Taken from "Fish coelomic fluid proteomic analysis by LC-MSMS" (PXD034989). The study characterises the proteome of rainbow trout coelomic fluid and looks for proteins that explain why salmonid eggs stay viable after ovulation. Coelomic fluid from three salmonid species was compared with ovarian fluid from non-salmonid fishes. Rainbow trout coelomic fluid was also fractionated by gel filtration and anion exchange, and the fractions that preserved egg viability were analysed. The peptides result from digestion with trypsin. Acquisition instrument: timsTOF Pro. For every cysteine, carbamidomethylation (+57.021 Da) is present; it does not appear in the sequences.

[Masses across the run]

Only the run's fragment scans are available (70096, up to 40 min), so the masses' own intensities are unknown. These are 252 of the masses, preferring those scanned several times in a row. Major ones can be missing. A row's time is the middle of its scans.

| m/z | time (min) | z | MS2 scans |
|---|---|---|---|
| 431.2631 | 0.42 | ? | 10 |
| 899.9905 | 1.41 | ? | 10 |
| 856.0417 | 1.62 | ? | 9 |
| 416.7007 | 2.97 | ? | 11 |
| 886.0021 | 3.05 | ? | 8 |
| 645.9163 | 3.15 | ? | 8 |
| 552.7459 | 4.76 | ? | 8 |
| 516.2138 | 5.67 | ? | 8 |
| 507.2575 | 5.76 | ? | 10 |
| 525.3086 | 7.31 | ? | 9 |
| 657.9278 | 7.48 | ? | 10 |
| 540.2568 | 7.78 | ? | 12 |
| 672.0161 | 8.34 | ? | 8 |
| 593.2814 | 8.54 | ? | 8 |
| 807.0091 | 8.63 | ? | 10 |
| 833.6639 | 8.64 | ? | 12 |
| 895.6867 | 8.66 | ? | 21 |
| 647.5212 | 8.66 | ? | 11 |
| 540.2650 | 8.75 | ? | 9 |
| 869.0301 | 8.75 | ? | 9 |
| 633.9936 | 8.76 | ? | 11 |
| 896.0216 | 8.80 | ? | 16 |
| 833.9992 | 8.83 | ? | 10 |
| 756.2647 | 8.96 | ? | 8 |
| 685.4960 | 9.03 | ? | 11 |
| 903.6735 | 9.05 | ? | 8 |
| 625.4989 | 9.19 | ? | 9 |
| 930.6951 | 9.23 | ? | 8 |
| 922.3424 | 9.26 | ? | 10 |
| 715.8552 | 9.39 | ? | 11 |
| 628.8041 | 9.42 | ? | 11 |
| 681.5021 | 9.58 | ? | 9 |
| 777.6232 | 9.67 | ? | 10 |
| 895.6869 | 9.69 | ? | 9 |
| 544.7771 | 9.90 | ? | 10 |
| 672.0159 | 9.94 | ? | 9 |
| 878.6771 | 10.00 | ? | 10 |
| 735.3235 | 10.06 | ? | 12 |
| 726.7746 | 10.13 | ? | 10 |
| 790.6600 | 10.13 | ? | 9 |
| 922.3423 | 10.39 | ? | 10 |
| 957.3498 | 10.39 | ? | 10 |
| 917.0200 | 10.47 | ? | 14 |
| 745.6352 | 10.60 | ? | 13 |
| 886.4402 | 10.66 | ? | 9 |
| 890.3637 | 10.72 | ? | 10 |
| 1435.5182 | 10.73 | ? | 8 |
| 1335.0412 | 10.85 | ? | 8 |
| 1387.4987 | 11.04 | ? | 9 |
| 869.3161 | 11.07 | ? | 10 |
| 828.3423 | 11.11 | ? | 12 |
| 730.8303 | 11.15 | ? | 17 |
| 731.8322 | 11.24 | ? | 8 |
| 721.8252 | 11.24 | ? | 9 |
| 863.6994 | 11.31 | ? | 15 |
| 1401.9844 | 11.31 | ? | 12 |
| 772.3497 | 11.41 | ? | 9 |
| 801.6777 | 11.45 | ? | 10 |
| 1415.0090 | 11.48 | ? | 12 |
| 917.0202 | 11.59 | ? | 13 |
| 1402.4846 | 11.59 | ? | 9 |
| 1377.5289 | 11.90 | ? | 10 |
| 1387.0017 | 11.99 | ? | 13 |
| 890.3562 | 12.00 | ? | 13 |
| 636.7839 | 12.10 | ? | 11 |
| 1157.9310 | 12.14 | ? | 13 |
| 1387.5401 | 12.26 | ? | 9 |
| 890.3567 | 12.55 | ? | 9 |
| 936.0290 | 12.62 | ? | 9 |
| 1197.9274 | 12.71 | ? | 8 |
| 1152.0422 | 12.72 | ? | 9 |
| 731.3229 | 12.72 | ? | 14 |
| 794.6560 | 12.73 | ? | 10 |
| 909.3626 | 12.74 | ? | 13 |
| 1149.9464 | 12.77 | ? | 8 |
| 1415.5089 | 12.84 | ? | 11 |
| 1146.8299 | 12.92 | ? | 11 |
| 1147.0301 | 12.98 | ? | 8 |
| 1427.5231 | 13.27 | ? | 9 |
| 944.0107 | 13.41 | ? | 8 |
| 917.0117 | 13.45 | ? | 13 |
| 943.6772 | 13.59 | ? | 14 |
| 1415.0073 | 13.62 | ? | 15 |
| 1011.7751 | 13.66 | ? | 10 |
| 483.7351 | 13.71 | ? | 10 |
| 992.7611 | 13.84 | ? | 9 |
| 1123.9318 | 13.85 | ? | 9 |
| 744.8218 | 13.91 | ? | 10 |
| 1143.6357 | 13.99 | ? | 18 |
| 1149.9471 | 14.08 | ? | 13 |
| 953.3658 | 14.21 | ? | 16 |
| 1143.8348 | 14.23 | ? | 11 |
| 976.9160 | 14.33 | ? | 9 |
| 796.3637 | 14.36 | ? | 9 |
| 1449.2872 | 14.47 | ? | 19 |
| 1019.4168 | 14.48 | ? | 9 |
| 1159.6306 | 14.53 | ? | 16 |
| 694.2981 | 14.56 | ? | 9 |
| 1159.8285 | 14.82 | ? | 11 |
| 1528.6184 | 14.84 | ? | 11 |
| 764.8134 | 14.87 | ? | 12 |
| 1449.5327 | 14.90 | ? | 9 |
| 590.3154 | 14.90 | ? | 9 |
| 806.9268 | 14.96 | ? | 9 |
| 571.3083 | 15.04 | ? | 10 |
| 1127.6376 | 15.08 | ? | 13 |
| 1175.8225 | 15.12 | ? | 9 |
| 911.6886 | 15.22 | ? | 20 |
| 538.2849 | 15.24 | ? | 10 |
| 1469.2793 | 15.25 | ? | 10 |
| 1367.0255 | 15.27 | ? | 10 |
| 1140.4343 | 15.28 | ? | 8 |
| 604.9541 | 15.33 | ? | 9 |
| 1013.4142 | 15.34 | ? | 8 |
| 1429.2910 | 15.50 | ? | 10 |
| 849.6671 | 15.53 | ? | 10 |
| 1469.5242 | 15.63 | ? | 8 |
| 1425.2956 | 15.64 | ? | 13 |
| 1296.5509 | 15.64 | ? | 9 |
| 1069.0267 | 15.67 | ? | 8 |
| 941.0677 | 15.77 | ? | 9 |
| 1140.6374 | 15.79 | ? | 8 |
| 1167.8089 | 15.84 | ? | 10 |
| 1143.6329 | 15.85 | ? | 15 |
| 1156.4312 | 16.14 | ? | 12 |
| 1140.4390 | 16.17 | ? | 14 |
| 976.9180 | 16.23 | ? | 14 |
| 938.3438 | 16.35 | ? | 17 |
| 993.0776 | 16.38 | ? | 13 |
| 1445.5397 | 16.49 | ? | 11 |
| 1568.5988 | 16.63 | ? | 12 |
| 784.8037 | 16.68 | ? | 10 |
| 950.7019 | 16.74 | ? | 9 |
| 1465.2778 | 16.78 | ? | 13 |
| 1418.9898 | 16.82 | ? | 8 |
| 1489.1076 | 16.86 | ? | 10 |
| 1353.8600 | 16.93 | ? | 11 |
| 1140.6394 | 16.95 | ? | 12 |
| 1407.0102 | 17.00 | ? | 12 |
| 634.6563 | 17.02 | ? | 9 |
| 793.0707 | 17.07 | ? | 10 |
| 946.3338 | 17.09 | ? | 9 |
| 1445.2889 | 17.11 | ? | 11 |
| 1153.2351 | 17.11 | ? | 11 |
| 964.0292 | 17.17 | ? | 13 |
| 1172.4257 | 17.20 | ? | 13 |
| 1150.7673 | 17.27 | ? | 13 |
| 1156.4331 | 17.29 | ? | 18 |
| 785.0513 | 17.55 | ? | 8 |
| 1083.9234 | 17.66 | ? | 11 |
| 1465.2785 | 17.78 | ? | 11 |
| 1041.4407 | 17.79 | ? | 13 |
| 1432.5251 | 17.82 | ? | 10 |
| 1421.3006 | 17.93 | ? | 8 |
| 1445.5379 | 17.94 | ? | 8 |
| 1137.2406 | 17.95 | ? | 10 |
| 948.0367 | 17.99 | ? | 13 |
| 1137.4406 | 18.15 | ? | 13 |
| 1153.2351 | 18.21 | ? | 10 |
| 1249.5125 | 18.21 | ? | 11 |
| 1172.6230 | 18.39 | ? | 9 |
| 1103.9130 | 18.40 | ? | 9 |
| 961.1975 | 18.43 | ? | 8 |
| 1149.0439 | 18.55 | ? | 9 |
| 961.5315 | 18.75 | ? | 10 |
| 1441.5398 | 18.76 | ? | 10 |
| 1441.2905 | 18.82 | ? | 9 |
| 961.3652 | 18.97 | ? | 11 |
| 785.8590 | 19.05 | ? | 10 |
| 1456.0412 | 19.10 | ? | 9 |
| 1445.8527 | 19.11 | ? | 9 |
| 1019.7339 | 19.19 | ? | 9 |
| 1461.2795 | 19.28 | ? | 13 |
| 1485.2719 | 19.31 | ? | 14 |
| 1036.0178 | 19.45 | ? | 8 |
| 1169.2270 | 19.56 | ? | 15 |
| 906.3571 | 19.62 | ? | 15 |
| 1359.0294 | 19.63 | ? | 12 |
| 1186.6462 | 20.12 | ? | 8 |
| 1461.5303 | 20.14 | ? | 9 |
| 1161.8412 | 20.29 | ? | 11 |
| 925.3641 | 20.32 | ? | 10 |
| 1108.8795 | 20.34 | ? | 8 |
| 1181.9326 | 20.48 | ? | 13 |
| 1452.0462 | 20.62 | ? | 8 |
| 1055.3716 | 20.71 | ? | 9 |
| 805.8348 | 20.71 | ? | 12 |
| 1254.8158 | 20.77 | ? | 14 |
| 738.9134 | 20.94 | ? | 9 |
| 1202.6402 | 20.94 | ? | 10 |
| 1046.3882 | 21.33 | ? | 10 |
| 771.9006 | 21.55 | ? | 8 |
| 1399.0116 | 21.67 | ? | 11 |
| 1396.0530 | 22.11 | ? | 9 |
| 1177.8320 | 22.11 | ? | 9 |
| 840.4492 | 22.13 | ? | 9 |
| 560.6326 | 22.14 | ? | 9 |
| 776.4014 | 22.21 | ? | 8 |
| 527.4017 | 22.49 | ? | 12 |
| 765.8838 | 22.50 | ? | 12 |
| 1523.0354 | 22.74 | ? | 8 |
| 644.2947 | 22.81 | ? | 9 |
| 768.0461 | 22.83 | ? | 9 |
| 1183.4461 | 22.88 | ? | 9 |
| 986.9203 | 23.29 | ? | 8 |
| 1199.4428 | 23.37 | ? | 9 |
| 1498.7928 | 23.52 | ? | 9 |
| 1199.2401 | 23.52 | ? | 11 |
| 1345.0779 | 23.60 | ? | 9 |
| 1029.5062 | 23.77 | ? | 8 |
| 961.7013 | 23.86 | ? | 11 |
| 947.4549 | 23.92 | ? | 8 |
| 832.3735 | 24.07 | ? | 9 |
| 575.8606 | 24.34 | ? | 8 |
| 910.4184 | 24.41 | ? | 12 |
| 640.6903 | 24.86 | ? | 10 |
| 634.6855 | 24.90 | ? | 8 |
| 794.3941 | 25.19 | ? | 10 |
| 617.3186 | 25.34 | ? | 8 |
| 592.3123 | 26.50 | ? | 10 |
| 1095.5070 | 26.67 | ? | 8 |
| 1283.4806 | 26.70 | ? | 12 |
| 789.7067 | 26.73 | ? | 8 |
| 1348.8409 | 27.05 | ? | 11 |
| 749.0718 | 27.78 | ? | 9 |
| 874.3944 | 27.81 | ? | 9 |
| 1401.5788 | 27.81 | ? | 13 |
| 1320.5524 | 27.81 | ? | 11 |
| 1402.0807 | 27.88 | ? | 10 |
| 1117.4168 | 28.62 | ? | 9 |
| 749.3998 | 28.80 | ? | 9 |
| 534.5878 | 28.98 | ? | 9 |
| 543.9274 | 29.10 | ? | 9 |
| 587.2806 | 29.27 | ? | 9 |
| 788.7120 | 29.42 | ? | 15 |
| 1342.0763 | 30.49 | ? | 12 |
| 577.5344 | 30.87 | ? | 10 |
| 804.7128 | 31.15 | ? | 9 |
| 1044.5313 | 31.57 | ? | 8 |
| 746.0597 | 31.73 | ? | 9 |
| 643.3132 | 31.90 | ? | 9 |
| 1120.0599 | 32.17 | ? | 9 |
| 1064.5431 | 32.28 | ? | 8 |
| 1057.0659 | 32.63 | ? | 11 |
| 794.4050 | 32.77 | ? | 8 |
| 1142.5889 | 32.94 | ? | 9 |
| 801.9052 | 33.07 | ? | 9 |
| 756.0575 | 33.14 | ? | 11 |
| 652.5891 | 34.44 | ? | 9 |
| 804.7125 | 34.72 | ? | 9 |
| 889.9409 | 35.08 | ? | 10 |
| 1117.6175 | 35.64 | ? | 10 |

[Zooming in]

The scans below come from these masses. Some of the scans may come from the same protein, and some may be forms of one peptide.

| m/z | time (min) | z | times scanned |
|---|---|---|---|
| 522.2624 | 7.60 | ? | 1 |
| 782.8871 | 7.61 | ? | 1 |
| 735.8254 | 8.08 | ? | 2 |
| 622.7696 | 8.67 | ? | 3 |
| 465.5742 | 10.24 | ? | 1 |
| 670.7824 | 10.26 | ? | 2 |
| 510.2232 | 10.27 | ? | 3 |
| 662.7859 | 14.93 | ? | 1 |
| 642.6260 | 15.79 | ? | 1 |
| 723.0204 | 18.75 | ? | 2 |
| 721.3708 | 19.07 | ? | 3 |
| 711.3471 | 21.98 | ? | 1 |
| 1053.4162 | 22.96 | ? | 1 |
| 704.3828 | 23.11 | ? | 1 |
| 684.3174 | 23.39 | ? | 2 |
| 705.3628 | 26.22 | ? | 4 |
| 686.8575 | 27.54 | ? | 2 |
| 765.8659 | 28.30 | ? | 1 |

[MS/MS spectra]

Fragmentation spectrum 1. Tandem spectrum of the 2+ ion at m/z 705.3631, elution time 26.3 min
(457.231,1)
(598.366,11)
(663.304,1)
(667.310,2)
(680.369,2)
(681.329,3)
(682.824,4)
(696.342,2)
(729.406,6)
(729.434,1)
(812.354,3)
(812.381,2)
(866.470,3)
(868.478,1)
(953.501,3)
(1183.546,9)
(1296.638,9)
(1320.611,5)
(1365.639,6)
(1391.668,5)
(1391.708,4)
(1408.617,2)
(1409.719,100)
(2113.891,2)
Peak assignments:
598.366	y5
729.406	y6 +M
866.470	y7 +H
953.501	y8 +S
1183.546	y10 +DD
1296.638	y11 +L
457.231	b4
681.329	b6 +SH
812.354	b7 +M
663.304	b6-H2O
1409.719	precursor
Assignment: ILDDSHMPLVNR (prob. 99%)

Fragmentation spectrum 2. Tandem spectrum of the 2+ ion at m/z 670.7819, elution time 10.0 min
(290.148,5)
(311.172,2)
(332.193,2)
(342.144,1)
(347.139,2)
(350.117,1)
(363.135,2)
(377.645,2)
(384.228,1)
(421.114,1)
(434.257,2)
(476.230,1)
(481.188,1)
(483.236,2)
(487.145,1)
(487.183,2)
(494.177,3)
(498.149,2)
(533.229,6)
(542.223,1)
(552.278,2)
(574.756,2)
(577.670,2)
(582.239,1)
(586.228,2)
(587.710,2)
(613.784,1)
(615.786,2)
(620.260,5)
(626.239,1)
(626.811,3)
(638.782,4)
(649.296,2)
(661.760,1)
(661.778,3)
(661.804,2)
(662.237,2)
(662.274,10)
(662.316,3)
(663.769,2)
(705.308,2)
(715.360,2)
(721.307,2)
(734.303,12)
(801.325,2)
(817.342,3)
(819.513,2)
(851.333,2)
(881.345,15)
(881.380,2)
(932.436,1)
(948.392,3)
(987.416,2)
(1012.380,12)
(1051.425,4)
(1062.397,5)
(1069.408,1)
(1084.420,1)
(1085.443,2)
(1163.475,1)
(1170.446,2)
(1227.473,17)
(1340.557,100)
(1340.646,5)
Peak assignments:
290.148	y2 +DR
533.229	y4 +QD
620.260	y5 +S
734.303	y6 +N
881.345	y7 +M[Oxidation]
1012.380	y8 +M
542.223	y9(2+) +A
1170.446	y10 +S
1227.473	y11 +G
721.307	b7
1051.425	b10 +SQD
817.342	y7-CH4SO
1163.475	y11-CH4SO
311.172	b4-H2O
987.416	b10-CH4SO
638.782	precursor-CH4SO(2+)
661.778	precursor-H2O(2+)
662.274	precursor-NH3(2+)
1340.557	precursor
347.139	int. GSAM
Assignment: IGSAMM[Oxidation]NSQDDR (prob. 98%)

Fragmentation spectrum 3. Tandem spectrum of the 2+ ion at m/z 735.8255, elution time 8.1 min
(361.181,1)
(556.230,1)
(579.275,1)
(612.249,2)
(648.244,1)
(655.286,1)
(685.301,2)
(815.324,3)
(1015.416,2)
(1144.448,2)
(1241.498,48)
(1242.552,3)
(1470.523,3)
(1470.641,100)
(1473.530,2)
Peak assignments:
815.324	y6
1144.448	y9 +EAE
1241.498	y10 +P
685.301	y11(2+) +K
612.249	y10-H2O(2+)
1470.641	precursor
Assignment: TKPEAEETCYDK (prob. 90%)

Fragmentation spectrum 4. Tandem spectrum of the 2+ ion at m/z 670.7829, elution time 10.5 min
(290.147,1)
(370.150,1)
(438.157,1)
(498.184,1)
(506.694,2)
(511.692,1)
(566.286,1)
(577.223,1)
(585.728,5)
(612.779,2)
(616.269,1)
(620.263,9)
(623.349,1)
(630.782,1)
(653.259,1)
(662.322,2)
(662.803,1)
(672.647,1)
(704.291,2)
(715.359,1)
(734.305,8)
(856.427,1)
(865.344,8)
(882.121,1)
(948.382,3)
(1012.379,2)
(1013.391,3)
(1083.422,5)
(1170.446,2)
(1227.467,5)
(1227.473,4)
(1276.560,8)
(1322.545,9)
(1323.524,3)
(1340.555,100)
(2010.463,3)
Same precursor as scan 2 and at about the same time. A modification may sit on another residue here, which would move the fragments between the two sites. Recurring here: that scan's y2, y5, y6, y8, y10 and y11.
Peak assignments:
290.147	y2 +DR
620.263	y5 +SQD
734.305	y6 +N
865.344	y7 +M
1012.379	y8 +M[Oxidation]
506.694	y8(2+)
1083.422	y9 +A
1170.446	y10 +S
585.728	y10(2+)
1227.473	y11 +G
948.382	y8-CH4SO
498.184	y8-NH3(2+)
1340.555	precursor
Assignment: IGSAM[Oxidation]MNSQDDR (prob. 98%)

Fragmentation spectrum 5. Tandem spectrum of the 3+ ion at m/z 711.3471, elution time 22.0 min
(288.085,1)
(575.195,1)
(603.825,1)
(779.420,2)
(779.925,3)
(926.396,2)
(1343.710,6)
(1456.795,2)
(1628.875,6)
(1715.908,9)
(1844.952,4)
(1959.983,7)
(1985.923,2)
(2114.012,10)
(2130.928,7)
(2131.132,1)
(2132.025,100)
Peak assignments:
603.825	y11(2+)
1343.710	y12 +H
1456.795	y13 +I
779.420	y14(2+) +T
1628.875	y15 +A
1715.908	y16 +S
1844.952	y17 +E
1959.983	y18 +D
288.085	b3 +GDD
575.195	b6 +ESA
926.396	b9 +TIH
1985.923	b19
2132.025	precursor
779.925	y14(2+) iso1
Assignment: GDDESATIHGLRPGSEYTVK (prob. 90%)

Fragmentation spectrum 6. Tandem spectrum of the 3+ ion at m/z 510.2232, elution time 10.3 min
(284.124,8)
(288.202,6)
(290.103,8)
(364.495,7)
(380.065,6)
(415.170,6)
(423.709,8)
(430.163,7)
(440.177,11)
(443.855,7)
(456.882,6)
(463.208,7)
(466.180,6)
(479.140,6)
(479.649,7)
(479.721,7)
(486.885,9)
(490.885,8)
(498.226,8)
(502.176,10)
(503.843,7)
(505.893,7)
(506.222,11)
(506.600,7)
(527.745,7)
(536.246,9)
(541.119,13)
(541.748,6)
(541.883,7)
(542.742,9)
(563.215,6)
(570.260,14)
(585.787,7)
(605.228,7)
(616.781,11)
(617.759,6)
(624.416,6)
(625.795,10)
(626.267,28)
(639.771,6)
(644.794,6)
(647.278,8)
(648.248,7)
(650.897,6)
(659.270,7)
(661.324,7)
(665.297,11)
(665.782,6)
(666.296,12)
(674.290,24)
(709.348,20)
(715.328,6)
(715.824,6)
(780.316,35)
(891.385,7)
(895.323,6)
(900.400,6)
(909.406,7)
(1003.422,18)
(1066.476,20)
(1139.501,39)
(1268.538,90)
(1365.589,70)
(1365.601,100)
Peak assignments:
536.246	y4
665.297	y5 +E
780.316	y6 +D
498.226	y8(2+) +SK
541.748	y9(2+) +S
1139.501	y10 +G
570.260	y10(2+)
1268.538	y11 +E
1365.589	y12 +P
647.278	y5-H2O
891.385	y7-NH3
626.267	y11-NH3(2+)
674.290	y12-H2O(2+)
284.124	int. PEG
Assignment: YPEGSSKDEETMR (prob. 99%)

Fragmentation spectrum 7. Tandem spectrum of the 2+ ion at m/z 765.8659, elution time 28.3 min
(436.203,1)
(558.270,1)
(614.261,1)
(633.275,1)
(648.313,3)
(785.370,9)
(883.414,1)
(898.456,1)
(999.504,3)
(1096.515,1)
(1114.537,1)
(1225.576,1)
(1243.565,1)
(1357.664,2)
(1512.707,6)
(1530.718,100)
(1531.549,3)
Peak assignments:
648.313	y5
785.370	y6 +H
898.456	y7 +L
999.504	y8 +T
1114.537	y9 +D
1243.565	y10 +E
633.275	b6
883.414	b8 +LH
1096.515	b10 +NV
1225.576	b11 +E
1530.718	precursor
Assignment: SSLEDTLHNVEMR (prob. 99%)

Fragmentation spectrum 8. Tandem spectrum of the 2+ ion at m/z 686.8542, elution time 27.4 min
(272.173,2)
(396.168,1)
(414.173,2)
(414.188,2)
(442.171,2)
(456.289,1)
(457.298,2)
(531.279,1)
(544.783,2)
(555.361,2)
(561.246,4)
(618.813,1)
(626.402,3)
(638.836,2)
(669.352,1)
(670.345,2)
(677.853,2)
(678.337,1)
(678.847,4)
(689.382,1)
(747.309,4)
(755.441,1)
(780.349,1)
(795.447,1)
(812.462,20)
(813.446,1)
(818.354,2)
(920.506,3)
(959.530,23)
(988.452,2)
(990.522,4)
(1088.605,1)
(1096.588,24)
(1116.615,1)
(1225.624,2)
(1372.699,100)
Peak assignments:
272.173	y2 +PR
456.289	y4 +AI
555.361	y5 +V
626.402	y6 +A
755.441	y7 +E
812.462	y8 +G
959.530	y9 +F
1096.588	y10 +H
1225.624	y11 +E
414.173	b3 +FEH
561.246	b4 +F
747.309	b6 +GE
818.354	b7 +A
988.452	b9 +VA
396.168	b3-H2O
677.853	precursor-H2O(2+)
678.337	precursor-NH3(2+)
1372.699	precursor
Assignment: FEHFGEAVAIPR (prob. 99%)

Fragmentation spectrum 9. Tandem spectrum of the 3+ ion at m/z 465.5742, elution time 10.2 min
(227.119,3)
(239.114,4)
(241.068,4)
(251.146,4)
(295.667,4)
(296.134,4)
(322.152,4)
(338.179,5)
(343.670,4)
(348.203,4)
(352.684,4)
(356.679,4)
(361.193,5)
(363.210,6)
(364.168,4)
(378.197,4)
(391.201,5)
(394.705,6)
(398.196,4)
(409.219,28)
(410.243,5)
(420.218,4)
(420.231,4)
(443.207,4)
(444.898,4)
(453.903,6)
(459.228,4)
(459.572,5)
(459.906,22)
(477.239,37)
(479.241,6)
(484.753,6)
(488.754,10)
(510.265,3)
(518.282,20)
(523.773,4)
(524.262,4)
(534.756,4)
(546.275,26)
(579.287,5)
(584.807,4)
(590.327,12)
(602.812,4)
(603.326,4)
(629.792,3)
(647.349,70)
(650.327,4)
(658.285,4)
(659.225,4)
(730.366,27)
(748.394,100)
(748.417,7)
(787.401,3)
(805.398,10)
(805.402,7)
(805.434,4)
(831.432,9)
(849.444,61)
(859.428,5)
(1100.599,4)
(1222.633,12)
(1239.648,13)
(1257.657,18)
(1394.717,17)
Peak assignments:
420.218	y4
477.239	y5 +G
590.327	y6 +L
295.667	y6(2+)
647.349	y7 +G
748.394	y8 +T
849.444	y9 +T
1257.657	y13
296.134	b3 +HAS
409.219	b4 +L
546.275	b5 +H
805.398	b8 +TTG
459.228	y5-H2O
831.432	y9-H2O
484.753	y10-H2O(2+)
584.807	y12-H2O(2+)
1239.648	y13-H2O
391.201	b4-H2O
730.366	b7-H2O
479.241	b10-H2O(2+)
518.282	a5
459.572	precursor-H2O(3+)
459.906	precursor-NH3(3+)
1394.717	precursor
239.114	int. HT
Assignment: HASLHTTGLGTGSR (prob. 99%)

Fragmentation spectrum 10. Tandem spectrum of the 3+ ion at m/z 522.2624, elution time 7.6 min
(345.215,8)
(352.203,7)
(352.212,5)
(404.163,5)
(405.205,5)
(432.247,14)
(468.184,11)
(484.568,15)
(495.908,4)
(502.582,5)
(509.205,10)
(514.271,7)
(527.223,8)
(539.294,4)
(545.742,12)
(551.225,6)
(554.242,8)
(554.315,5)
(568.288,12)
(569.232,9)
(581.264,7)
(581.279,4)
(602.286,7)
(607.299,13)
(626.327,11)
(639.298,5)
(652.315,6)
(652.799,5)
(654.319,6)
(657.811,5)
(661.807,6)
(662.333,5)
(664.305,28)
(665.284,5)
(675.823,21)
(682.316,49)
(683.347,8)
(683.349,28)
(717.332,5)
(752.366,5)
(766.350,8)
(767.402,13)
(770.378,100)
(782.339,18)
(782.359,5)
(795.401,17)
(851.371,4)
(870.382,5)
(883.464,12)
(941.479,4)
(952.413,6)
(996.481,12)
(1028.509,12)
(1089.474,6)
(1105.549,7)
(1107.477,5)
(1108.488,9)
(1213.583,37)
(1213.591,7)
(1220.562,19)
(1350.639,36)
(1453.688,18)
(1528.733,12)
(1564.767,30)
Peak assignments:
345.215	y3 +TPK
432.247	y4 +S
626.327	y6 +GH
683.347	y7 +G
770.378	y8 +S
883.464	y9 +L
514.271	y11(2+) +SG
1213.583	y13 +GE
607.299	y13(2+)
1350.639	y14 +H
675.823	y14(2+)
484.568	y15(3+) +T
352.203	b3 +ITH
682.316	b7
795.401	b8 +L
996.481	b11 +SGG
1220.562	b13 +HS
752.366	y8-H2O
717.332	y15-H2O(2+)
664.305	b7-H2O
652.315	b14-H2O(2+)
654.319	a7
767.402	a8
1564.767	precursor
Assignment: ITHGESGLSGGHSTPK (prob. 99%)

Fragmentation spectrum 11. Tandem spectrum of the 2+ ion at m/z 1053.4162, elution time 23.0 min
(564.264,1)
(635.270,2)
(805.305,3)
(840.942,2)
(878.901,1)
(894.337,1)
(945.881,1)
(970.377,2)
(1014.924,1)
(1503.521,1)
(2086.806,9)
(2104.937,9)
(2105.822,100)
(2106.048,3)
Peak assignments:
970.377	y8
945.881	y17(2+)
805.305	b8
2105.822	precursor
Assignment: NTCVSAGDSPFCCSTDEAK (prob. 60%)

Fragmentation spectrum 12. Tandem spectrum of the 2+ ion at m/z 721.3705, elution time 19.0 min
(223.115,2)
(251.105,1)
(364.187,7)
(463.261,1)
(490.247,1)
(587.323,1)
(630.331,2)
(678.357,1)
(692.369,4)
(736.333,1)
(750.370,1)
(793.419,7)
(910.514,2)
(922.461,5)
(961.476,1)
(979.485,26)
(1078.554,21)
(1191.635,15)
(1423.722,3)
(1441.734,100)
Peak assignments:
692.369	y5
793.419	y6 +T
922.461	y7 +E
979.485	y8 +G
490.247	y8(2+)
1078.554	y9 +V
1191.635	y10 +L
251.105	b2 +SY
364.187	b3 +L
463.261	b4 +V
750.370	b7 +GET
961.476	y8-H2O
587.323	y10-H2O(2+)
1441.734	precursor
Assignment: SYLVGETYERPK (prob. 99%)

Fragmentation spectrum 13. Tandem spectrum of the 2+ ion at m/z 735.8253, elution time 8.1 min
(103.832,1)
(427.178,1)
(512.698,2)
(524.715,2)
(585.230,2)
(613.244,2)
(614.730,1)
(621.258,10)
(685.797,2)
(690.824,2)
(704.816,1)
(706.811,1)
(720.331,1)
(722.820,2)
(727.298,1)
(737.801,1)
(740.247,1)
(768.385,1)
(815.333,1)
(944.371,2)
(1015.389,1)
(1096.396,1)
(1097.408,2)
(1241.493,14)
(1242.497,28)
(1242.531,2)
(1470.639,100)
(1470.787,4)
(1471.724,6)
Peak assignments:
585.230	y4
815.333	y6 +ET
944.371	y7 +E
1015.389	y8 +A
1241.493	y10 +PE
621.258	y10(2+)
727.298	precursor-NH3(2+)
1470.639	precursor
Assignment: TKPEAEETCYDK (prob. 90%)

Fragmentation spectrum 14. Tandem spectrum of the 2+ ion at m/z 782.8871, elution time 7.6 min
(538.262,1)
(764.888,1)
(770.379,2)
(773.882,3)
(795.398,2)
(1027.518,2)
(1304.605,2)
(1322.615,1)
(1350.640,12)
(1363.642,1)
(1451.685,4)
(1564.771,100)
The same neutral mass as scan 10, at another charge and at about the same time. Recurring here: that scan's b8, y8 and y14.
Peak assignments:
770.379	y8
1027.518	y11 +SGL
1350.640	y14 +HGE
1451.685	y15 +T
538.262	b5
795.398	b8 +SGL
773.882	precursor-H2O(2+)
1564.771	precursor
Assignment: ITHGESGLSGGHSTPK (prob. 90%)

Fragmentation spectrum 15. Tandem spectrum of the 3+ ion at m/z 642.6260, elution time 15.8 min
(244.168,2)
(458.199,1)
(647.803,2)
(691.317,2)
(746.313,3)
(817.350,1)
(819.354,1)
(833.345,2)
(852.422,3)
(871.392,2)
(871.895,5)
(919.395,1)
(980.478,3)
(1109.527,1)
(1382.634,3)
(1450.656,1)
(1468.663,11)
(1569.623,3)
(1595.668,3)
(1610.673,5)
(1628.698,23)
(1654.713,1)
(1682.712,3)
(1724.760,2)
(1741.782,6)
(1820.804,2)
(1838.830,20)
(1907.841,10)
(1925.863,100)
Peak assignments:
244.168	y2 +PK
852.422	y7
980.478	y8 +Q
1109.527	y9 +E
647.803	y11(2+) +NA
691.317	y12(2+) +S
1468.663	y13 +S
1628.698	y14 +C
1741.782	y15 +I
871.392	y15(2+)
1838.830	y16 +P
746.313	b7
817.350	b8 +A
1569.623	b14
1682.712	b15 +L
1450.656	y13-H2O
1610.673	y14-H2O
1724.760	y15-NH3
833.345	b15-NH3(2+)
1654.713	a15
1925.863	precursor
Assignment: SPICSSNAEQDDHQLPK (prob. 99%)

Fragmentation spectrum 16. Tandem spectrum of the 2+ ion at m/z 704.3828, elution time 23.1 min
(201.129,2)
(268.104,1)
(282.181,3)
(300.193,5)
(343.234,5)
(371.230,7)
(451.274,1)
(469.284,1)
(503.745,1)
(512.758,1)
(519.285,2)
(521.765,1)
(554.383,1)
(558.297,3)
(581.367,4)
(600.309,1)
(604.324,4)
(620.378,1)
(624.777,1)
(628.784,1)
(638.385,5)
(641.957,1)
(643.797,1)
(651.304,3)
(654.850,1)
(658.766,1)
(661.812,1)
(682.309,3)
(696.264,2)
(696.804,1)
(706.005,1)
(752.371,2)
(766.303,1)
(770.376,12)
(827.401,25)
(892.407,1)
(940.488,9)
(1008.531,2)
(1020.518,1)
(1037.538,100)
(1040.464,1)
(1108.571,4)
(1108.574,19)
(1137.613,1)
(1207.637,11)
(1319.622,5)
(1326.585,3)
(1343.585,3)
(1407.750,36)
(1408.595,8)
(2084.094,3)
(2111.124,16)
Peak assignments:
558.297	y5
770.376	y7 +PD
827.401	y8 +G
940.488	y9 +I
1037.538	y10 +P
1108.574	y11 +A
1207.637	y12 +V
604.324	y12(2+)
654.850	y13(2+) +T
300.193	b3 +VTV
371.230	b4 +A
581.367	b6 +PI
638.385	b7 +G
1008.531	b11
752.371	y7-H2O
1020.518	y10-NH3
282.181	b3-H2O
620.378	b7-H2O
343.234	a4
1407.750	precursor
Assignment: VTVAPIGPDGTPQR (prob. 99%)

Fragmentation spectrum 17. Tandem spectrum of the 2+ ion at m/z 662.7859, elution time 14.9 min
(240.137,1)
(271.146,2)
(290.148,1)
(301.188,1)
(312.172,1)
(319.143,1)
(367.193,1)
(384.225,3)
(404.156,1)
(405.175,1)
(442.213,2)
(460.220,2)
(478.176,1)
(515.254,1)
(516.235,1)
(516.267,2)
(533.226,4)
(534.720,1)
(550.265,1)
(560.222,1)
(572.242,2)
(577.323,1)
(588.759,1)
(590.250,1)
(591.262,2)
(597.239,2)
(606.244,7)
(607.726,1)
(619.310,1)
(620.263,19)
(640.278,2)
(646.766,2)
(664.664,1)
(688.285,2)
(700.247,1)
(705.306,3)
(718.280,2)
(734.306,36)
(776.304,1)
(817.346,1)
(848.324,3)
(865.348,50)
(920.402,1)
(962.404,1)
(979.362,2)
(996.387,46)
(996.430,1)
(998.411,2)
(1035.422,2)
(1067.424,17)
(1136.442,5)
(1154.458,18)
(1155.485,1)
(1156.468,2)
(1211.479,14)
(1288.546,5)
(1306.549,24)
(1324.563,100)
Relative to scan 2, this peptide measures about 15.99 Da lighter. Recurring here: that scan's y2, y4, y5 and y6. Moved by the same mass: that scan's b7 to 705.306, b10 to 1035.422, y7 to 865.348, y8 to 996.387, y10 to 1154.458.
Peak assignments:
290.148	y2 +DR
405.175	y3 +D
533.226	y4 +Q
620.263	y5 +S
734.306	y6 +N
865.348	y7 +M
996.387	y8 +M
1067.424	y9 +A
1154.458	y10 +S
1211.479	y11 +G
606.244	y11(2+)
460.220	b5
591.262	b6 +M
705.306	b7 +N
920.402	b9 +SQ
1035.422	b10 +D
848.324	y7-NH3
979.362	y8-NH3
1136.442	y10-H2O
597.239	y11-H2O(2+)
240.137	b3-H2O
442.213	b5-H2O
688.285	b7-NH3
1324.563	precursor
Assignment: IGSAMMNSQDDR (prob. 99%)

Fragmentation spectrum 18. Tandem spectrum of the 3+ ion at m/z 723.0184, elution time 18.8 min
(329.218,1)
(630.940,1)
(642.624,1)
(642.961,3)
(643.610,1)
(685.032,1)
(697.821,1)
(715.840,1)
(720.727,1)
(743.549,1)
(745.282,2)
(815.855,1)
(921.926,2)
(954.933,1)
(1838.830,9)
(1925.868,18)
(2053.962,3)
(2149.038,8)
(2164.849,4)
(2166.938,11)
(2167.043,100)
Peak assignments:
1838.830	y16
1925.868	y17 +S
642.624	y17(3+)
2053.962	y18 +K
329.218	b3 +LKS
715.840	b13(2+)
954.933	y17-NH3(2+)
2167.043	precursor
642.961	y17(3+) iso1
Assignment: LKSPICSSNAEQDDHQLPK (prob. 60%)

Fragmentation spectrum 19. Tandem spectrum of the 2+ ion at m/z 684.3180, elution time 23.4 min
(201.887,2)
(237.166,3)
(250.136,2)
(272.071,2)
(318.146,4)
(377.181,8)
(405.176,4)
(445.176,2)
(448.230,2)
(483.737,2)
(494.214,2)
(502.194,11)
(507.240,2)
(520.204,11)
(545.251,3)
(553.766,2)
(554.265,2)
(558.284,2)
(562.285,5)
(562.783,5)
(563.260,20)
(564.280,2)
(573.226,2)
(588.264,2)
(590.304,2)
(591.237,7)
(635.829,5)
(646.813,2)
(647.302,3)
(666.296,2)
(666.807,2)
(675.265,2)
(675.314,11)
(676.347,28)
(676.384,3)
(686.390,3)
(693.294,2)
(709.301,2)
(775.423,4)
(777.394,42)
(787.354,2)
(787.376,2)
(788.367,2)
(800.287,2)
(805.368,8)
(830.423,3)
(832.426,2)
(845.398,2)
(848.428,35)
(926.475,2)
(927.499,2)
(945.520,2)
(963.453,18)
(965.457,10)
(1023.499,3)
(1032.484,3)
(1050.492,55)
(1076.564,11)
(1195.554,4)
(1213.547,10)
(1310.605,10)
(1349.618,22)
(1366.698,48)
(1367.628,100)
Peak assignments:
563.260	y4
676.347	y5 +L
777.394	y6 +T
848.428	y7 +A
963.453	y8 +D
1050.492	y9 +S
1213.547	y10 +Y
1310.605	y11 +P
318.146	b3 +GPY
405.176	b4 +S
520.204	b5 +D
591.237	b6 +A
805.368	b8 +TL
545.251	y4-H2O
830.423	y7-H2O
1032.484	y9-H2O
1195.554	y10-H2O
647.302	y11-NH3(2+)
502.194	b5-H2O
573.226	b6-H2O
787.354	b8-H2O
377.181	a4
675.314	precursor-H2O(2+)
1367.628	precursor
Assignment: GPYSDATLECVR (prob. 99%)

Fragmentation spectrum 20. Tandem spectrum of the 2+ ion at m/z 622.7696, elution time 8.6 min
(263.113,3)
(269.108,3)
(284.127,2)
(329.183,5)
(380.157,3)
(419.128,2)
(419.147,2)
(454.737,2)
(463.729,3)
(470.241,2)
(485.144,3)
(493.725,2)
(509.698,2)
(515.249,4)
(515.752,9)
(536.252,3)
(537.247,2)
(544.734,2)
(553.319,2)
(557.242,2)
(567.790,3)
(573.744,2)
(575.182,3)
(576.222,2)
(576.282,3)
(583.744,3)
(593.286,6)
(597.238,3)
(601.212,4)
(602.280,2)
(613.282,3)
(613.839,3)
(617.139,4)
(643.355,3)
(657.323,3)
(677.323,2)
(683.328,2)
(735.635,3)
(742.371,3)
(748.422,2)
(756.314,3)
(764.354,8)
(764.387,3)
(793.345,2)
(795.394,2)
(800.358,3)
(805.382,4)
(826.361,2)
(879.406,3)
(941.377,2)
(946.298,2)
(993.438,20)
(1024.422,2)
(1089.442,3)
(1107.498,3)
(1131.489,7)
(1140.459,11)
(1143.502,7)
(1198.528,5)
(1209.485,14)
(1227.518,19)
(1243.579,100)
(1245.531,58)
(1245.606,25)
Peak assignments:
536.252	y4
764.354	y6 +EV
993.438	y8 +DN
557.242	y9-NH3(2+)
Assignment: NHDNEVTEMR (prob. 90%)

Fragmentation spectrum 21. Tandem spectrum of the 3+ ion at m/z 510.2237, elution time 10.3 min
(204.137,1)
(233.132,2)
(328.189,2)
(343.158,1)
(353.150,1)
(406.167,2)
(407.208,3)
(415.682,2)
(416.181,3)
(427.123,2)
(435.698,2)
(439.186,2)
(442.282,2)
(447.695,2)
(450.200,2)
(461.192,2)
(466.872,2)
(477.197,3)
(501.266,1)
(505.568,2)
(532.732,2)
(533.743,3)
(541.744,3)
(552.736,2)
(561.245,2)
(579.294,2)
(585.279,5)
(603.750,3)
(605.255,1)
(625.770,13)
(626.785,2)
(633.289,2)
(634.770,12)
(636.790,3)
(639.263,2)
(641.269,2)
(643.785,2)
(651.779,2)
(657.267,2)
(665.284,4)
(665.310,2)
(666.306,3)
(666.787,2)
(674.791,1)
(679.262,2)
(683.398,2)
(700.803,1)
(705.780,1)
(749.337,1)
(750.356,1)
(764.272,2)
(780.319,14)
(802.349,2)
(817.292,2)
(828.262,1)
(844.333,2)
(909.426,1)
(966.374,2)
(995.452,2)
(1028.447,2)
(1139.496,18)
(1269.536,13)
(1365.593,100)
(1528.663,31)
Same precursor as scan 6 and at about the same time. The peaks in common include scan 6's y5, y6, y9(2+), y10 and y12.
Peak assignments:
407.208	y3 +TMR
665.284	y5 +EE
780.319	y6 +D
995.452	y8 +SK
541.744	y9(2+) +S
1139.496	y10 +G
634.770	y11(2+) +E
1365.593	y12 +P
749.337	b7
532.732	y9-H2O(2+)
561.245	y10-H2O(2+)
625.770	y11-H2O(2+)
674.791	y12-NH3(2+)
552.736	b10-H2O(2+)
603.750	b11-NH3(2+)
233.132	a2
1528.663	precursor
Assignment: YPEGSSKDEETMR (prob. 99%)

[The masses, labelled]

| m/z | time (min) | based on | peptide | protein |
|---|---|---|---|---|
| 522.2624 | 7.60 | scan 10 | ITHGESGLSGGHSTPK | Fibronectin (A0A8C7TI06) |
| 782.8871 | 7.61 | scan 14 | ITHGESGLSGGHSTPK | Fibronectin (A0A8C7TI06) |
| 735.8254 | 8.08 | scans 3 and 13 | TKPEAEETCYDK | Fibronectin (A0A8C7TI06) |
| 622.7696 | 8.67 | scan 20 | NHDNEVTEMR | IF rod domain-containing protein (A0A8C7QN49) |
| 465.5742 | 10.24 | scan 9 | HASLHTTGLGTGSR | Fibronectin (A0A8C7TI06) |
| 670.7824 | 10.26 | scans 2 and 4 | IGSAMM[Oxidation]NSQDDR | Coagulation factor XIII, A1 polypeptide a, tandem duplicate 1 (A0A8C7VKK6) |
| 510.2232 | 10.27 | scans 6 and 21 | YPEGSSKDEETMR | Coagulation factor XIII, A1 polypeptide a, tandem duplicate 1 (A0A8C7VKK6) |
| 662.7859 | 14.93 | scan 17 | IGSAMMNSQDDR | Coagulation factor XIII, A1 polypeptide a, tandem duplicate 1 (A0A8C7VKK6) |
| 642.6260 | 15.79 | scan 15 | SPICSSNAEQDDHQLPK | Coagulation factor XIII, A1 polypeptide a, tandem duplicate 1 (A0A8C7VKK6) |
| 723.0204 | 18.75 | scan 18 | LKSPICSSNAEQDDHQLPK (uncertain) | Coagulation factor XIII, A1 polypeptide a, tandem duplicate 1 (A0A8C7VKK6), if the peptide is right |
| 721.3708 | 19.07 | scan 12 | SYLVGETYERPK | Fibronectin (A0A8C7TI06) |
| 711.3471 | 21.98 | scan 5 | GDDESATIHGLRPGSEYTVK | Fibronectin (A0A8C7TI06) |
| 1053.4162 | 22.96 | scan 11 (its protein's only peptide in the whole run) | NTCVSAGDSPFCCSTDEAK (uncertain) | IPYR, if the peptide is right (rests on one peptide) |
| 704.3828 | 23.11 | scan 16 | VTVAPIGPDGTPQR | Fibronectin (A0A8C7TI06) |
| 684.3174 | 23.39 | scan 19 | GPYSDATLECVR | Coagulation factor XIII, A1 polypeptide a, tandem duplicate 1 (A0A8C7VKK6) |
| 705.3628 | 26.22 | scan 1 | ILDDSHMPLVNR | Coagulation factor XIII, A1 polypeptide a, tandem duplicate 1 (A0A8C7VKK6) |
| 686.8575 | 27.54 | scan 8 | FEHFGEAVAIPR | Coagulation factor XIII, A1 polypeptide a, tandem duplicate 1 (A0A8C7VKK6) |
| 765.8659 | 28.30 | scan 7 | SSLEDTLHNVEMR | IF rod domain-containing protein (A0A8C7QN49) |

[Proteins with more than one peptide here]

- Scans 1, 2, 4, 6, 8, 15, 17, 19 and 21: 6 peptides of Coagulation factor XIII, A1 polypeptide a, tandem duplicate 1 (A0A8C7VKK6, Oncorhynchus mykiss). These scans cover residues 18-58, 245-256, 265-276 and 493-505 of its 734 residues. Scan 18 may belong here too.
- Scans 3, 5, 9, 10, 12, 13, 14 and 16: 6 peptides of Fibronectin (A0A8C7TI06, Oncorhynchus mykiss). These scans cover residues 85-96, 101-112, 269-282, 950-963, 1585-1600 and 1790-1809 of its 3031 residues.
- Scans 7 and 20: 2 peptides of IF rod domain-containing protein (A0A8C7QN49, Oncorhynchus mykiss). These scans cover residues 340-349 and 442-454 of its 524 residues.